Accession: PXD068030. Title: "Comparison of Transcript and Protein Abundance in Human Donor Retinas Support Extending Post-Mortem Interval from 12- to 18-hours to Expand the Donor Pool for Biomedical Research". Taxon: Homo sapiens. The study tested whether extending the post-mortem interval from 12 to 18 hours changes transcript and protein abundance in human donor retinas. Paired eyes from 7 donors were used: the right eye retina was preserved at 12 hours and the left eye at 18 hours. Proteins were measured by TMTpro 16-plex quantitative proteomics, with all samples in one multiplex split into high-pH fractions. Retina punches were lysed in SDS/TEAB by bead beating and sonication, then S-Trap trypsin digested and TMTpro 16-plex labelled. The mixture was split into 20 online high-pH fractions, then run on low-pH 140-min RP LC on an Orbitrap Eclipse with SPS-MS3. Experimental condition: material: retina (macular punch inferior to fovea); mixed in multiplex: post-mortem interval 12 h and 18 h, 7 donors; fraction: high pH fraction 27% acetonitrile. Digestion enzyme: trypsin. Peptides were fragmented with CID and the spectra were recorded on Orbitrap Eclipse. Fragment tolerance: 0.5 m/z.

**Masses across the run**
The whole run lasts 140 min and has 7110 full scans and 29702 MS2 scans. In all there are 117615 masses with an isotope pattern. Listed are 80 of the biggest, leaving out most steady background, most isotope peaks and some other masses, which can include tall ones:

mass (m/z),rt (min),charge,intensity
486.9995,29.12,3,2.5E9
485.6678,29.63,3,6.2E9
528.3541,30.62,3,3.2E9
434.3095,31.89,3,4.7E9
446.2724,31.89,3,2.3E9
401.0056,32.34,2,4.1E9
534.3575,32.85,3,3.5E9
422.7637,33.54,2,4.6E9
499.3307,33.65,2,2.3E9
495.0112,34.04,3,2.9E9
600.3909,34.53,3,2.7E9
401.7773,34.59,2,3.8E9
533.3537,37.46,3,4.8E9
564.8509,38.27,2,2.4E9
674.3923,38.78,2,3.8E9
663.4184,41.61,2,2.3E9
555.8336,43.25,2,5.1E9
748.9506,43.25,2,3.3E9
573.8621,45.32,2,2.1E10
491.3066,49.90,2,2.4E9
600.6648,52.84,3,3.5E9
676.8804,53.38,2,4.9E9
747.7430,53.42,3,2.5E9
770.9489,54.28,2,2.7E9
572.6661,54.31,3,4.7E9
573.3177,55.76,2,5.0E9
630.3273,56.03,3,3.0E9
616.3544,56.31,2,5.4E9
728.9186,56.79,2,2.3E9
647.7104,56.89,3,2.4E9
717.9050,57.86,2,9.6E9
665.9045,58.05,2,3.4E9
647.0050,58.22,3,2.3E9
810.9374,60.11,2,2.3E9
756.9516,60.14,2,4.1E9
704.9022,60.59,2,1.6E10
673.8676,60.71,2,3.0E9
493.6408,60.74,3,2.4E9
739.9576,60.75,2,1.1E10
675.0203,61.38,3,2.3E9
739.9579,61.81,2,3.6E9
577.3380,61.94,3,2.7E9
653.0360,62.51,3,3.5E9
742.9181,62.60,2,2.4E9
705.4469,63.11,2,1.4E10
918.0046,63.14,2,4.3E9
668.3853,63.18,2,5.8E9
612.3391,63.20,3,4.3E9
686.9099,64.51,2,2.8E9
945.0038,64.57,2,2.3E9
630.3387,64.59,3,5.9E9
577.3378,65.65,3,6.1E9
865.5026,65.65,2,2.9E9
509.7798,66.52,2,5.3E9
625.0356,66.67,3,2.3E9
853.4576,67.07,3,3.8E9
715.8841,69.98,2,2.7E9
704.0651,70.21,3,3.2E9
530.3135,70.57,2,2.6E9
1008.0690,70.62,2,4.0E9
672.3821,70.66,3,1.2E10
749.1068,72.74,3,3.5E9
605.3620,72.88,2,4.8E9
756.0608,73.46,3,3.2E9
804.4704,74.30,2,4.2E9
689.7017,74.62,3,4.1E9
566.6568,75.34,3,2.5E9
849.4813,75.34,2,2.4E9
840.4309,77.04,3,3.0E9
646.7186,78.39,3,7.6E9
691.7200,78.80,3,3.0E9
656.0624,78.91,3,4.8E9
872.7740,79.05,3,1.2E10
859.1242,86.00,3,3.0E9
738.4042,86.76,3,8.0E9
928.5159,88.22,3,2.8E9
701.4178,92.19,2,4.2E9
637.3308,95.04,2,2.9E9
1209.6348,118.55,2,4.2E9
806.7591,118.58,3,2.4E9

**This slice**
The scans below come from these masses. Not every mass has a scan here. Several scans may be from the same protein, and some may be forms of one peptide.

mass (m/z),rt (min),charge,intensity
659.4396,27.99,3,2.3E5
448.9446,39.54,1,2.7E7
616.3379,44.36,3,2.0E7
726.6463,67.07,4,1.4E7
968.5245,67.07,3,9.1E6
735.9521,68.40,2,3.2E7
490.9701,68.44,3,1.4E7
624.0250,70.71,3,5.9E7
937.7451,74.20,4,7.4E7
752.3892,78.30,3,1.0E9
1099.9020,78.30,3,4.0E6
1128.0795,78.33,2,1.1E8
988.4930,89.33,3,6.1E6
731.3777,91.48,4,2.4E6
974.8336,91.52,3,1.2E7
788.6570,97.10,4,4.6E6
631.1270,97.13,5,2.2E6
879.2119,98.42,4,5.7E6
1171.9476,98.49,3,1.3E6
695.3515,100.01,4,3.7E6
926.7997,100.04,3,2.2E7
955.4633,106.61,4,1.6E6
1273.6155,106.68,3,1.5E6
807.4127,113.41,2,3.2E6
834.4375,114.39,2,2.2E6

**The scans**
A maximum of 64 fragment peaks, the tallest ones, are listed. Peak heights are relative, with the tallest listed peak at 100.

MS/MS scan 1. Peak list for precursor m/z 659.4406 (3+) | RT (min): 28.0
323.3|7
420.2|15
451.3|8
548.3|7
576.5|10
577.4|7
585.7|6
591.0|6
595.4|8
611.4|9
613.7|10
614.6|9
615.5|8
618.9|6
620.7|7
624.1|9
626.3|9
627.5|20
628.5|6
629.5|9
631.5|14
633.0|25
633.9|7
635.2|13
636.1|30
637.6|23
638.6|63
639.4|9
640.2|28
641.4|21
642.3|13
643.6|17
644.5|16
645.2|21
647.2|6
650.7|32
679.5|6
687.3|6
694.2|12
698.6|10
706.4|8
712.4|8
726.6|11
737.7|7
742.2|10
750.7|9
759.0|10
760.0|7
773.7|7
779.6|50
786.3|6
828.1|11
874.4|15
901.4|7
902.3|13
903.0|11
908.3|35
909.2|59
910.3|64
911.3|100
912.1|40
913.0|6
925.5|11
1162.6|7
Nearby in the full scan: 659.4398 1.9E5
Possible sequences: no confident match

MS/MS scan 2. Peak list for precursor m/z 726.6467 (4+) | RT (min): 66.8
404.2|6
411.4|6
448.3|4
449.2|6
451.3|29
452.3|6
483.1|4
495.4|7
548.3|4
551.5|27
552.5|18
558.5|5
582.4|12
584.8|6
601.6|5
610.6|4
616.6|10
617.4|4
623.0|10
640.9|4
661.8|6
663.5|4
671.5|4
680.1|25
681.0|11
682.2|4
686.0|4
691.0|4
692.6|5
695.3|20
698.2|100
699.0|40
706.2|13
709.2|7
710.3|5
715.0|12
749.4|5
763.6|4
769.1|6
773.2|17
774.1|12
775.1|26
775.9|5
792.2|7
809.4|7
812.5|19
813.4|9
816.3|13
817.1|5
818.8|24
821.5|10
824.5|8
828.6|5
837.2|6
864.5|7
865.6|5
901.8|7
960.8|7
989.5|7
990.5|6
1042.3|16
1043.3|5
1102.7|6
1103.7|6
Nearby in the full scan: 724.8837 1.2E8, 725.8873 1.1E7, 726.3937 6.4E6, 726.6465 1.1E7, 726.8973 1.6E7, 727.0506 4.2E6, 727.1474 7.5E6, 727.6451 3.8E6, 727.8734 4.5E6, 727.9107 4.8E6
Possible sequences:
1. [TMTpro]-VFPPDEIEQVSNK[TMTpro]DDMK[TMTpro], 0.99
Marked peaks:
y1: 451.3
y2: 582.4
y4: 812.5
y5^2: 623.0
y6^2: 680.1
y9^2: 837.2
b1: 404.2
b2: 551.5
b6: 989.5
b7: 1102.7
b8^2: 616.6
b12-18^2: 821.5
y8^2 or b11^2: 773.2
y1+i: 452.3
y4+i: 813.4

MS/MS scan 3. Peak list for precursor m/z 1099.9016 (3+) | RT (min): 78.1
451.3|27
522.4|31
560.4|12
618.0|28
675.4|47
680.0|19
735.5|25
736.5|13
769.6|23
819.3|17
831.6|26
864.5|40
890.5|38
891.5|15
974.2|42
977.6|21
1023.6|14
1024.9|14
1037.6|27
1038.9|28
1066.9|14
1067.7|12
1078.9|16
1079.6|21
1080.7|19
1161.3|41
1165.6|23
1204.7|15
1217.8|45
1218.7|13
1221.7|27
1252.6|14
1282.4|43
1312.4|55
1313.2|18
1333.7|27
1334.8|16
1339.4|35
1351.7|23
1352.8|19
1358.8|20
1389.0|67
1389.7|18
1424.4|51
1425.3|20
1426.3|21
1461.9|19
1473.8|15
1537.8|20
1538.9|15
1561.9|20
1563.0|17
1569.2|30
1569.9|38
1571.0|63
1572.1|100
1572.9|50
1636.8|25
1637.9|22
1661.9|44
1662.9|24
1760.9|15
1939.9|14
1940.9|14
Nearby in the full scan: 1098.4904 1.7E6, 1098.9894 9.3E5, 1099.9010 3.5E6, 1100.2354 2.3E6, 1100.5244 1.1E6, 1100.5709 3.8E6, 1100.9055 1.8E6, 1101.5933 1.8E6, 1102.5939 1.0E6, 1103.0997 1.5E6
Possible sequences:
1. [TMTpro]-AALDSGAFQSVWVSTDHDEIENVAK[TMTpro], 0.99
Marked peaks:
y1: 451.3
y2: 522.4
y4: 735.5
y5: 864.5
y6: 977.6
y8: 1221.7
y9: 1358.8
y9^2: 680.0
y10: 1473.8
y12: 1661.9
y12^2: 831.6
y13: 1760.9
y14^2: 974.2
y15^2: 1023.6
y16^2: 1066.9
y18^2: 1204.7
y21^2: 1312.4
y23^2: 1426.3
y24^2: 1461.9
b3: 560.4
b4: 675.4
b7: 890.5
b8: 1037.6
b9: 1165.6
b10: 1252.6
b11: 1351.7
b12: 1537.8
b12^2: 769.6
b13: 1636.8
b16: 1939.9
b17^2: 1038.9
b19^2: 1161.3
b20^2: 1217.8
b21^2: 1282.4
b22^2: 1339.4
b23^2: 1389.0
b24^2: 1424.4
b11-18: 1333.7
b13^2 or b6: 819.3
y4+i: 736.5
b7+i: 891.5
b11-18+i: 1334.8
b11+i: 1352.8
b12+i: 1538.9
b13+i: 1637.9
y12+i: 1662.9
b16+i: 1940.9

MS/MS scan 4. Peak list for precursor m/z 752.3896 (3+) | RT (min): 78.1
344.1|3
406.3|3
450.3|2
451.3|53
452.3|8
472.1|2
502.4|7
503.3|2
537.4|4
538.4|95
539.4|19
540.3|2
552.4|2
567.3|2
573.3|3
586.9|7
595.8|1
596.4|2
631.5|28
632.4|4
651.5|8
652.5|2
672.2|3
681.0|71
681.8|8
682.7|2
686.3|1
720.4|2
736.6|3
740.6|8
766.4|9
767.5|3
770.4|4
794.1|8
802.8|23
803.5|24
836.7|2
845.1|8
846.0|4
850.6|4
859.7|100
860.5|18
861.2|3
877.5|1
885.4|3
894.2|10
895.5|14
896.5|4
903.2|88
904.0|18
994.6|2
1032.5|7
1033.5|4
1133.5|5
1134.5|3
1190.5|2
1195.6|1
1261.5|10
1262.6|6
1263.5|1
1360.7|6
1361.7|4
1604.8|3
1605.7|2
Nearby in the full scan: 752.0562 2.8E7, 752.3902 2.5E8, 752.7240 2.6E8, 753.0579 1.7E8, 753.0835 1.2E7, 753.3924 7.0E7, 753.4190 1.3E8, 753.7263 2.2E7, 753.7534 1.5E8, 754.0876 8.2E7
Possible sequences:
1. [TMTpro]-TC[Carbamidomethyl]GFDFTGAVEDISK[TMTpro], 0.99
Marked peaks:
y1: 451.3
y2: 538.4
y3: 651.5
y4: 766.4
y5: 895.5
y6: 994.6
b1: 406.3
b4: 770.4
b5: 885.4
b6: 1032.5
b7: 1133.5
b7^2: 567.3
b8: 1190.5
b9: 1261.5
b9^2: 631.5
b10: 1360.7
b10^2: 681.0
b12: 1604.8
b12^2: 802.8
b13^2: 859.7
b14^2: 903.2
b8-18^2: 586.9
b11-18^2: 736.6
b12-18^2: 794.1
b13-18^2: 850.6
b14-18^2: 894.2
y1+i: 452.3
y2+i: 539.4
y3+i: 652.5
y4+i: 767.5
y5+i: 896.5
b6+i: 1033.5
b7+i: 1134.5
b9+i: 1262.6
b10+i: 1361.7
b12+i: 1605.7

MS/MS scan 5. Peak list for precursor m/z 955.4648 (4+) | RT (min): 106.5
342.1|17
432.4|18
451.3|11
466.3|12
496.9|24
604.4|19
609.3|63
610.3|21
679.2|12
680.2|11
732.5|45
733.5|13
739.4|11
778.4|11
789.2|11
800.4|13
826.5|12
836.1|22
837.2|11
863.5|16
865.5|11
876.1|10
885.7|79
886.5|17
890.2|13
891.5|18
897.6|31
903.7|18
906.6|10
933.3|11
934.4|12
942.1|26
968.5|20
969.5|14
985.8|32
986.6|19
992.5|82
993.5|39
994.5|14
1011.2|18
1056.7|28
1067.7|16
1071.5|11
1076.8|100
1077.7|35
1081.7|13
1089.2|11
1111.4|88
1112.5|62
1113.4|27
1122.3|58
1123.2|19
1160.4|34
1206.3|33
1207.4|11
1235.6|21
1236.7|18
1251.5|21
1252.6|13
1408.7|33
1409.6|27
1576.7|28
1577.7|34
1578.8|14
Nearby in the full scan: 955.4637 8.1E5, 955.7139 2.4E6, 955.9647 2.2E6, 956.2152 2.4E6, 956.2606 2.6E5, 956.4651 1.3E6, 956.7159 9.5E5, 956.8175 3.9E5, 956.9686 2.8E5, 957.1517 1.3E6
Possible sequences:
1. [TMTpro]-VTVQMEPSDSYEVLSC[Carbamidomethyl]IPAPSLPYNQPGIC[Carbamidomethyl]Y, 0.90
Marked peaks:
y2: 342.1
y5: 609.3
y9: 1111.4
y12: 1408.7
y14: 1576.7
b3: 604.4
b4: 732.5
b5: 863.5
b6: 992.5
b6^2: 496.9
b14^2: 942.1
b15^2: 985.8
b17^2: 1122.3
b19^2: 1206.3
b16-18^2: 1056.7
y5+i: 610.3
b4+i: 733.5
b6+i: 993.5
y9+i: 1112.5
y12+i: 1409.6
y14+i: 1577.7

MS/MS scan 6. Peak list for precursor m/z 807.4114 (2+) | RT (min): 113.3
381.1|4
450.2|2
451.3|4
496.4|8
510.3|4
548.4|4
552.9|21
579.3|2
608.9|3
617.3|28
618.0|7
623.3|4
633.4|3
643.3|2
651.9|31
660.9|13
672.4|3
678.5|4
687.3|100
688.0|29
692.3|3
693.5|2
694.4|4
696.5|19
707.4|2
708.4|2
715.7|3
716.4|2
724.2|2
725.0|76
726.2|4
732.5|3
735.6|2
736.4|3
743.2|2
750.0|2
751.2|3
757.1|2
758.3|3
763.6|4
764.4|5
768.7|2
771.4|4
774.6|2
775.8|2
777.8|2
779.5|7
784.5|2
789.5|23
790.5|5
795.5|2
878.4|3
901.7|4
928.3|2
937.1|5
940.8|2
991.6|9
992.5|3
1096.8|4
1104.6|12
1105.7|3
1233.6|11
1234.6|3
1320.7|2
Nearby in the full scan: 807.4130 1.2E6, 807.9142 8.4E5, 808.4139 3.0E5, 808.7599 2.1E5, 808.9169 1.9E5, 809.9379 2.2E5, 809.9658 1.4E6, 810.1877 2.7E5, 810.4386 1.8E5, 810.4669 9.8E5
Possible sequences:
1. [TMTpro]-NDVMNLLESAGF, 0.90
Marked peaks:
y4: 381.1
y5: 510.3
y6: 623.3
b3: 633.4
b4: 764.4
b5: 878.4
b6: 991.6
b7: 1104.6
b8: 1233.6
b9: 1320.7
b6+i: 992.5
b7+i: 1105.7
b8+i: 1234.6

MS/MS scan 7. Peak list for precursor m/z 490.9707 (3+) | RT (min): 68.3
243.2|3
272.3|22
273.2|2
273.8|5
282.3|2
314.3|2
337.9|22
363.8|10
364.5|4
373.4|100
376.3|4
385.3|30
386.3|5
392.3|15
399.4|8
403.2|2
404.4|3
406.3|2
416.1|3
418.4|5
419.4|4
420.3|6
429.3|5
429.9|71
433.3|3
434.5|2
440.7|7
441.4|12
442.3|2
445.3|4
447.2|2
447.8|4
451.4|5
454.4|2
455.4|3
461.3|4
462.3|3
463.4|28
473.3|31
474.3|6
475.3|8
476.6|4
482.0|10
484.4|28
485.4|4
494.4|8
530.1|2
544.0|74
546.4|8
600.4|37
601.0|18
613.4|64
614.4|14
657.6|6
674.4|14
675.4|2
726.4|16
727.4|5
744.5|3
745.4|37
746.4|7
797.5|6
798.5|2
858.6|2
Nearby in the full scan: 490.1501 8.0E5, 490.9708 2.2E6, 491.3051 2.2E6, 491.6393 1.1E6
Possible sequences:
1. [TMTpro]-AVAQALEVIPR, 0.99
Marked peaks:
y2: 272.3
y3: 385.3
y4: 484.4
y5: 613.4
y6: 726.4
y6^2: 363.8
y7: 797.5
y7^2: 399.4
y8^2: 463.4
b1: 376.3
b2: 475.3
b3: 546.4
b4: 674.4
b4^2: 337.9
b5: 745.4
b5^2: 373.4
b6: 858.6
b6^2: 429.9
b7^2: 494.4
b8^2: 544.0
b9^2: 600.4
y3+i: 386.3
y4+i: 485.4
y5+i: 614.4
b4+i: 675.4
b5+i: 746.4
y7+i: 798.5

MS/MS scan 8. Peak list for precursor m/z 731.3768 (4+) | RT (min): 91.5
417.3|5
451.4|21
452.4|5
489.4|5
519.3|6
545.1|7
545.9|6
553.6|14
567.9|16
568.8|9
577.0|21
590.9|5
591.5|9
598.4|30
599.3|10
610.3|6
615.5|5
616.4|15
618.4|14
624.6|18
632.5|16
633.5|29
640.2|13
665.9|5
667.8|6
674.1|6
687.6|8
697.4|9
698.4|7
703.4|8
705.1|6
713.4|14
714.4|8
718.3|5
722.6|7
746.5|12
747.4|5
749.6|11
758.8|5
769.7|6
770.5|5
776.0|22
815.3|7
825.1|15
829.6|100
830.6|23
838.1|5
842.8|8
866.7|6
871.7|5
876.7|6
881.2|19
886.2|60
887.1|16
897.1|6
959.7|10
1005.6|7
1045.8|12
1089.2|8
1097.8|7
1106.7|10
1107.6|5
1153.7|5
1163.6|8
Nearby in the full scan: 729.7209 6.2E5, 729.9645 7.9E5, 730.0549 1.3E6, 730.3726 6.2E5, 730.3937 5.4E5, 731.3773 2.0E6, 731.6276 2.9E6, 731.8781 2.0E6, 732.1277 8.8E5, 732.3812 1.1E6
Possible sequences:
1. [TMTpro]-VDLNSN[Deamidated]GFIC[Carbamidomethyl]DYELHELFK[TMTpro], 0.95
Marked peaks:
y1: 451.4
y2: 598.4
y9^2: 749.6
y10^2: 829.6
y10^3: 553.6
y11^2: 886.2
y12^2: 959.7
y12^3: 640.2
y14^2: 1045.8
y14^3: 697.4
y15^2: 1089.2
b2: 519.3
b3: 632.5
b4: 746.5
b7: 1005.6
b9^2: 633.5
b10^2: 713.4
b16^2: 1106.7
b9-18^2: 624.6
y1+i: 452.4
y2+i: 599.3
b4+i: 747.4

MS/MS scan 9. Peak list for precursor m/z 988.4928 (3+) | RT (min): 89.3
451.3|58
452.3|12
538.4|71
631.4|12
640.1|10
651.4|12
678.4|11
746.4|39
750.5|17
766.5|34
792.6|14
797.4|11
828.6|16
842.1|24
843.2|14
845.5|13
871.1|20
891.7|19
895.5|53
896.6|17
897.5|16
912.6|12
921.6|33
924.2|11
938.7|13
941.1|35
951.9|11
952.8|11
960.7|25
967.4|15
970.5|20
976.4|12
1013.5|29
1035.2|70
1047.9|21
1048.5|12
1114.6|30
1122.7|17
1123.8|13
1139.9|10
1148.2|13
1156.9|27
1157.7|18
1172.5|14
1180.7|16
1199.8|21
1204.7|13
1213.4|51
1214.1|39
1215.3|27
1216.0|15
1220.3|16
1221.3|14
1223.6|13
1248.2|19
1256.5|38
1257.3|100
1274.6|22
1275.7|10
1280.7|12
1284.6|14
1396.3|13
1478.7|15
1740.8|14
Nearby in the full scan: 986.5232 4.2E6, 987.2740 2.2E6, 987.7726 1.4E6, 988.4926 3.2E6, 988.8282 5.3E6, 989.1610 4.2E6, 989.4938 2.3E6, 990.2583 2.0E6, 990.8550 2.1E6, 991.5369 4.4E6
Against scan 4, the neutral mass is about 708.31 Da heavier. Shared peaks include scan 4's y1, y2, y3, y4 and y5. Shifted by that mass, divided by the ion's charge: that scan's b1 to 1114.6 (b6 here), b4 to 1478.7 (b9 here), b6 to 1740.8 (b11 here), b7^2 to 921.6 (b12^2 here), b10^2 to 1035.2 (b15^2 here).
Possible sequences:
1. [TMTpro]-YYDPK[Acetyl]TC[Carbamidomethyl]GFDFTGAVEDISK[TMTpro], 0.90
Marked peaks:
y1: 451.3
y2: 538.4
y3: 651.4
y4: 766.5
y5: 895.5
y8: 1122.7
y9: 1223.6
y13^2: 845.5
b2: 631.4
b3: 746.4
b5: 1013.5
b6: 1114.6
b7: 1274.6
b9: 1478.7
b10^2: 797.4
b11: 1740.8
b11^2: 871.1
b12^2: 921.6
b15^2: 1035.2
b18^2: 1213.4
b19^2: 1257.3
b12-18^2: 912.6
b13-18^2: 941.1
b17-18^2: 1148.2
b18-18^2: 1204.7
b19-18^2: 1248.2
y15^2 or b14-18^2: 976.4
y1+i: 452.3
y5+i: 896.6
y8+i: 1123.8
b7+i: 1275.7

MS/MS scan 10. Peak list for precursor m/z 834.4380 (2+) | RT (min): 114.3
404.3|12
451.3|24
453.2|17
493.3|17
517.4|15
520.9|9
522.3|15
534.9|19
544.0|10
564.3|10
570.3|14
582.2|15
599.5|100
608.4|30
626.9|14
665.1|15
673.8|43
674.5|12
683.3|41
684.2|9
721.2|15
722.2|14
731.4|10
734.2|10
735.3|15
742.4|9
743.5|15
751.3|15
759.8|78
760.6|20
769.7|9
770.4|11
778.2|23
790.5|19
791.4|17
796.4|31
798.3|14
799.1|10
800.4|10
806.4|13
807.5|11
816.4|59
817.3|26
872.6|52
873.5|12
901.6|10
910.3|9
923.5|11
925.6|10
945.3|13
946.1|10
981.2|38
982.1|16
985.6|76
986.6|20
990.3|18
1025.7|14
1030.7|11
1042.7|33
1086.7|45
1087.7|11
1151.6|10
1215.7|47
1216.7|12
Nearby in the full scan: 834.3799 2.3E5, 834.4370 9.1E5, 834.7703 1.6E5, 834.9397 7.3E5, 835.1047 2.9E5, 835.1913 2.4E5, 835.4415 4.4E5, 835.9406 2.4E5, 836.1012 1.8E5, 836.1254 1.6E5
Possible sequences:
1. [TMTpro]-VINQILTEMDGM, 0.99
Marked peaks:
y4: 453.2
y5: 582.2
y6: 683.3
y7: 796.4
y10: 1151.6
b1: 404.3
b2: 517.4
b5: 872.6
b6: 985.6
b7: 1086.7
b8: 1215.7
b4-17: 742.4
y6+i: 684.2
b5+i: 873.5
b6+i: 986.6
b7+i: 1087.7
b8+i: 1216.7

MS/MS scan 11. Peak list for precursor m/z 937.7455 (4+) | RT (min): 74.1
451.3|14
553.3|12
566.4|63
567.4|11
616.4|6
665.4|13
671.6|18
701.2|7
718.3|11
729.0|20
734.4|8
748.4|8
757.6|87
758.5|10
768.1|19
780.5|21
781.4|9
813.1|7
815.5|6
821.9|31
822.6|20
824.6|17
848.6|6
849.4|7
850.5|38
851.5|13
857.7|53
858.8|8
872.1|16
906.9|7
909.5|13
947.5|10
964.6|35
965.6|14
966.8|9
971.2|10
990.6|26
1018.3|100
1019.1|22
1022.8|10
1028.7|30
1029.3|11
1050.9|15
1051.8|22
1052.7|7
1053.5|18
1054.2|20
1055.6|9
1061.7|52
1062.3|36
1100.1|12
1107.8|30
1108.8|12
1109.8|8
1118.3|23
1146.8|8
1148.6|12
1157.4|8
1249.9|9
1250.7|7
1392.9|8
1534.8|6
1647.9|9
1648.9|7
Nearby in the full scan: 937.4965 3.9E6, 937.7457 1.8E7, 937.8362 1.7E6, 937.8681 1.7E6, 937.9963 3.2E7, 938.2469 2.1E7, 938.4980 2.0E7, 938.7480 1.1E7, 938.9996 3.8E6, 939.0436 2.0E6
Possible sequences:
1. [TMTpro]-TFPTVNPSTGEVIC[Carbamidomethyl]QVAEGDK[TMTpro]EDVDK[TMTpro], 0.99
Marked peaks:
y1: 451.3
y2: 566.4
y3: 665.4
y4: 780.5
y5: 909.5
y6^2: 671.6
y7^2: 729.0
y8^2: 757.6
y9^2: 821.9
y10^2: 857.7
y11^2: 906.9
y12^2: 971.2
y13^2: 1050.9
y13^3: 701.2
y14^2: 1107.8
y15^2: 1157.4
y20^2: 1392.9
b2: 553.3
b5: 850.5
b6: 964.6
b7: 1061.7
b8: 1148.6
b12: 1534.8
b12^2: 768.1
b13: 1647.9
b13^2: 824.6
b16^2: 1018.3
b17^2: 1053.5
b18^2: 1118.3
b19^2: 1146.8
b4-17: 734.4
b13-18^2: 815.5
y2+i: 567.4
y4+i: 781.4
b5+i: 851.5
b6+i: 965.6
b13+i: 1648.9

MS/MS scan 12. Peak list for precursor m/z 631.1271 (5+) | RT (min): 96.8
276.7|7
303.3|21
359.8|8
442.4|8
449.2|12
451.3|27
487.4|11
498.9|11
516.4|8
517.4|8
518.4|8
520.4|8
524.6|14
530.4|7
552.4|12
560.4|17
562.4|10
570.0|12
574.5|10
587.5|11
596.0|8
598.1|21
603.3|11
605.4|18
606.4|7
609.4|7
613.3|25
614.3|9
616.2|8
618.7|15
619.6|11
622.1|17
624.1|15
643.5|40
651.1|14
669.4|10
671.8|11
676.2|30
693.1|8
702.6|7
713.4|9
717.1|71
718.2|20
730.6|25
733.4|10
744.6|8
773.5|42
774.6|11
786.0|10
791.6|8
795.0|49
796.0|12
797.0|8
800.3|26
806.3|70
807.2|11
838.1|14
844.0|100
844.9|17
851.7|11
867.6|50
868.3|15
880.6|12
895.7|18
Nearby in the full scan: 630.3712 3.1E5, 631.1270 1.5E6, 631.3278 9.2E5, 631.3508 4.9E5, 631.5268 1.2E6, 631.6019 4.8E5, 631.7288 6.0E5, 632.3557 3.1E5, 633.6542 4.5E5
Possible sequences:
1. [TMTpro]-EAGLAHLC[Carbamidomethyl]EFIEDC[Carbamidomethyl]EHTVLATK[TMTpro], 0.99
Marked peaks:
y1: 451.3
y2: 552.4
y2^2: 276.7
b3: 562.4
b6^2: 442.4
b7^2: 498.9
b9^2: 643.5
b10^2: 717.1
b11^2: 773.5
b12^2: 838.1
b13^2: 895.7
b18^3: 806.3
b19^3: 844.0
b20^3: 867.6
y3-18: 605.4

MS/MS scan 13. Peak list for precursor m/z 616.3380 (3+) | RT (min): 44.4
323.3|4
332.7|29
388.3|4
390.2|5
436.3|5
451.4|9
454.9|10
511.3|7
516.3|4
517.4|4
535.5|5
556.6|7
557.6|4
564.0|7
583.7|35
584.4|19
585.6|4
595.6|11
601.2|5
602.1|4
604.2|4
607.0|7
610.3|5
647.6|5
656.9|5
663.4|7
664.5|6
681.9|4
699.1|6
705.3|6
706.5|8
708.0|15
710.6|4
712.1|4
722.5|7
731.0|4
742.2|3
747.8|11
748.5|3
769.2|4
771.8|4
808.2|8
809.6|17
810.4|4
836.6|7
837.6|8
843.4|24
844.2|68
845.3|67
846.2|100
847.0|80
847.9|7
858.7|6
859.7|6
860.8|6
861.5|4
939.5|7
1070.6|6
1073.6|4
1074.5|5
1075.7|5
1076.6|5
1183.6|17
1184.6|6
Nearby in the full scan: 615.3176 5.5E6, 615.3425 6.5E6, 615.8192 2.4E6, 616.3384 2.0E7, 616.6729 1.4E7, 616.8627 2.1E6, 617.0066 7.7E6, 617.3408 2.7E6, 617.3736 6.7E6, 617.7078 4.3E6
Possible sequences:
1. [TMTpro]-MVQFEEN[Deamidated]GRK[TMTpro], 0.65
Marked peaks:
y1: 451.4
y5^2: 454.9
y8^2: 656.9
y9^2: 706.5
b1: 436.3
b3: 663.4
b5: 939.5
b7: 1183.6
b7-18^2 or y7-18^2: 583.7

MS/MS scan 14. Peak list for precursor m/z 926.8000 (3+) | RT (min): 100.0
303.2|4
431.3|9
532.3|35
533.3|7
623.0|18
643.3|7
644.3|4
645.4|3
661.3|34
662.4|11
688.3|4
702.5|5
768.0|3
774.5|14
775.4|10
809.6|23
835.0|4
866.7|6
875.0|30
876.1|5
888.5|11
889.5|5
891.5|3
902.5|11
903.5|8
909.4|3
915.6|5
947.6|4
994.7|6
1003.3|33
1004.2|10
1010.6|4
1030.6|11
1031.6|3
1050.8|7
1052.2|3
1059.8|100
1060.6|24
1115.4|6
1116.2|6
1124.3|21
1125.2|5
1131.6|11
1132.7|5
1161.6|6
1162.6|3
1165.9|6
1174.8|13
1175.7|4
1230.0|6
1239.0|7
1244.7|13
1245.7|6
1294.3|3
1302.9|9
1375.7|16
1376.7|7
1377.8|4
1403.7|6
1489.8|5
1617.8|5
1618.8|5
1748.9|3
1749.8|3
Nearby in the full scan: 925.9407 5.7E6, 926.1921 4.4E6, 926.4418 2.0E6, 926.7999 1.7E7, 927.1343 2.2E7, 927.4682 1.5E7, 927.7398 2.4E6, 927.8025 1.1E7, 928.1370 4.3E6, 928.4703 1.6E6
Possible sequences:
1. [TMTpro]-INNEIDQLMNQMQQIETQQR, 0.99
Marked peaks:
y2: 303.2
y3: 431.3
y4: 532.3
y5: 661.3
y6: 774.5
y7: 902.5
y8: 1030.6
y9: 1161.6
y11: 1403.7
y11^2: 702.5
y12^2: 768.0
b5: 888.5
b7: 1131.6
b8: 1244.7
b8^2: 623.0
b9: 1375.7
b10: 1489.8
b11: 1617.8
b11^2: 809.6
b12: 1748.9
b12^2: 875.0
b14^2: 1003.3
b15^2: 1059.8
b17^2: 1174.8
b19^2: 1302.9
y5-18: 643.3
b16^2 or y18^2: 1124.3
y4+i: 533.3
y5+i: 662.4
b5+i: 889.5
y7+i: 903.5
y8+i: 1031.6
b7+i: 1132.7
y9+i: 1162.6
b8+i: 1245.7
b9+i: 1376.7
b11+i: 1618.8
b12+i: 1749.8

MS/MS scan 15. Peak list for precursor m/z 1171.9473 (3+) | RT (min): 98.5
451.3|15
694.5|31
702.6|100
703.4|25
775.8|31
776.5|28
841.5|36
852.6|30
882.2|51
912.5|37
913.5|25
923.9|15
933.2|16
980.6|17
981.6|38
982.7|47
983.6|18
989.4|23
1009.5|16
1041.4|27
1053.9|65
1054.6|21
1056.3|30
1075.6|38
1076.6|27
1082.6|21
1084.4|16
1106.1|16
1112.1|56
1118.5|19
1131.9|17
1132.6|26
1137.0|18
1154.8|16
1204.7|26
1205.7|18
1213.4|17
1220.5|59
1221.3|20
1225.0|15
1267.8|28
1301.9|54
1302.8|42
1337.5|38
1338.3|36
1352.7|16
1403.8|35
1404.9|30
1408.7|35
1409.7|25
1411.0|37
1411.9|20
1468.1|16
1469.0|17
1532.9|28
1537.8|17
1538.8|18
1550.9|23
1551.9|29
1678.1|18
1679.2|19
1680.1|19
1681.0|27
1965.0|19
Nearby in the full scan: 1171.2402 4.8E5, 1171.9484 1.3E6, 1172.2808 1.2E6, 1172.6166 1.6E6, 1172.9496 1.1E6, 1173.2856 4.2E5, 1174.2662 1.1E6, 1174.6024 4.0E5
Possible sequences:
1. [TMTpro]-K[TMTpro]DEPPLDFPDTLEGFEYAFNEK[TMTpro], 0.99
Marked peaks:
y1: 451.3
y3: 694.5
y4: 841.5
y5: 912.5
y6: 1075.6
y7: 1204.7
y9: 1408.7
y10: 1537.8
y14^2: 982.7
y15^2: 1056.3
b2: 852.6
b3: 981.6
b7: 1403.8
b7^2: 702.6
b8: 1550.9
b8^2: 775.8
b10^2: 882.2
b12^2: 989.4
b13^2: 1053.9
b16^2: 1220.5
b17^2: 1301.9
b18^2: 1337.5
b19^2: 1411.0
b20^2: 1468.1
y5+i: 913.5
y6+i: 1076.6
y7+i: 1205.7
b7+i: 1404.9
y9+i: 1409.7
y10+i: 1538.8

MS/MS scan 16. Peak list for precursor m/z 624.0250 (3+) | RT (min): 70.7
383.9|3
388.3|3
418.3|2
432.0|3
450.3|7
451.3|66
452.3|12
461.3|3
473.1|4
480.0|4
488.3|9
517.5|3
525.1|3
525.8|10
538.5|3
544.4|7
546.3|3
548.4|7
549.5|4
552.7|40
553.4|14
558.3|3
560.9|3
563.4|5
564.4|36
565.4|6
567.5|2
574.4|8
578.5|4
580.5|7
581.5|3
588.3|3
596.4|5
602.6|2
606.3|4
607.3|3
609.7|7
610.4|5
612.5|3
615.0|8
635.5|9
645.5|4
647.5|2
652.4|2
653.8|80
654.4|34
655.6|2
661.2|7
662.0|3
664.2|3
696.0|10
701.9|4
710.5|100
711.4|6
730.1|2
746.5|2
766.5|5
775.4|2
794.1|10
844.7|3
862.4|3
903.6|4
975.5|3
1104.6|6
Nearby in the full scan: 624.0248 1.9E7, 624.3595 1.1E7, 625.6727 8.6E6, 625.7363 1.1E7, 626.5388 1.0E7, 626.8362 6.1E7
Possible sequences:
1. [TMTpro]-TDLNNLEMAIK[TMTpro], 0.99
Marked peaks:
y1: 451.3
y2: 564.4
y3: 635.5
y4: 766.5
b5: 862.4
b6: 975.5
b6^2: 488.3
b7: 1104.6
b7^2: 552.7
b9^2: 653.8
b10^2: 710.5
y1+i: 452.3
y2+i: 565.4

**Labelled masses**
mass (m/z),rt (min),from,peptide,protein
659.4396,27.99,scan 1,not assigned,-
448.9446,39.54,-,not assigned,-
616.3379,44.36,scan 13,[TMTpro]-MVQFEEN[Deamidated]GRK[TMTpro] (uncertain),"CCT3, if the peptide is right"
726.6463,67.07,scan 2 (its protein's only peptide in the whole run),[TMTpro]-VFPPDEIEQVSNK[TMTpro]DDMK[TMTpro],MTCH1 (rests on one peptide)
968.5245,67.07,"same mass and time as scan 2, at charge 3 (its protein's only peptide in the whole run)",[TMTpro]-VFPPDEIEQVSNK[TMTpro]DDMK[TMTpro],MTCH1 (rests on one peptide)
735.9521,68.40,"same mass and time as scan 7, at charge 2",[TMTpro]-AVAQALEVIPR,CCT3
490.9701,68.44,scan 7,[TMTpro]-AVAQALEVIPR,CCT3
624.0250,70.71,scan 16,[TMTpro]-TDLNNLEMAIK[TMTpro],OXR1
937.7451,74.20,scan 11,[TMTpro]-TFPTVNPSTGEVIC[Carbamidomethyl]QVAEGDK[TMTpro]EDVDK[TMTpro],ALDH2
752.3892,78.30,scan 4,[TMTpro]-TC[Carbamidomethyl]GFDFTGAVEDISK[TMTpro],GOT2
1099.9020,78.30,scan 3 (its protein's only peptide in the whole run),[TMTpro]-AALDSGAFQSVWVSTDHDEIENVAK[TMTpro],CMAS (rests on one peptide)
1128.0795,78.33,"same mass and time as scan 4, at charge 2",[TMTpro]-TC[Carbamidomethyl]GFDFTGAVEDISK[TMTpro],GOT2
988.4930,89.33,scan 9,[TMTpro]-YYDPK[Acetyl]TC[Carbamidomethyl]GFDFTGAVEDISK[TMTpro],GOT2
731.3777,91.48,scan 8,[TMTpro]-VDLNSN[Deamidated]GFIC[Carbamidomethyl]DYELHELFK[TMTpro],PLS3
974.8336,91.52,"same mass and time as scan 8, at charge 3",[TMTpro]-VDLNSN[Deamidated]GFIC[Carbamidomethyl]DYELHELFK[TMTpro],PLS3
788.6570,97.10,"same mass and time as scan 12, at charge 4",[TMTpro]-EAGLAHLC[Carbamidomethyl]EFIEDC[Carbamidomethyl]EHTVLATK[TMTpro],COPG2
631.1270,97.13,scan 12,[TMTpro]-EAGLAHLC[Carbamidomethyl]EFIEDC[Carbamidomethyl]EHTVLATK[TMTpro],COPG2
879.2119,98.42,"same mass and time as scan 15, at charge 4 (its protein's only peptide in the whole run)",[TMTpro]-K[TMTpro]DEPPLDFPDTLEGFEYAFNEK[TMTpro],ARB2A (rests on one peptide)
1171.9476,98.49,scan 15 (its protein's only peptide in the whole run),[TMTpro]-K[TMTpro]DEPPLDFPDTLEGFEYAFNEK[TMTpro],ARB2A (rests on one peptide)
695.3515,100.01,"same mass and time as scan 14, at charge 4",[TMTpro]-INNEIDQLMNQMQQIETQQR,SMC3
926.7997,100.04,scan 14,[TMTpro]-INNEIDQLMNQMQQIETQQR,SMC3
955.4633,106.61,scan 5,[TMTpro]-VTVQMEPSDSYEVLSC[Carbamidomethyl]IPAPSLPYNQPGIC[Carbamidomethyl]Y,COPG2
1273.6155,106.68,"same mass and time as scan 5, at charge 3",[TMTpro]-VTVQMEPSDSYEVLSC[Carbamidomethyl]IPAPSLPYNQPGIC[Carbamidomethyl]Y,COPG2
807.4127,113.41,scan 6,[TMTpro]-NDVMNLLESAGF,SMC3
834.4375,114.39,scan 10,[TMTpro]-VINQILTEMDGM,VCP

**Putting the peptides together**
- Scans 4 and 9: 2 peptides of Aspartate aminotransferase, mitochondrial (GOT2, P00505). These scans cover residues 181-200 of its 430 residues.
- Scans 5 and 12: 2 peptides of Coatomer subunit gamma-2 (COPG2, Q9UBF2). These scans cover residues 433-454 and 674-704 of its 871 residues.
- Scans 6 and 14: 2 peptides of Structural maintenance of chromosomes protein 3 (SMC3, Q9UQE7). These scans cover residues 119-130 and 707-726 of its 1217 residues.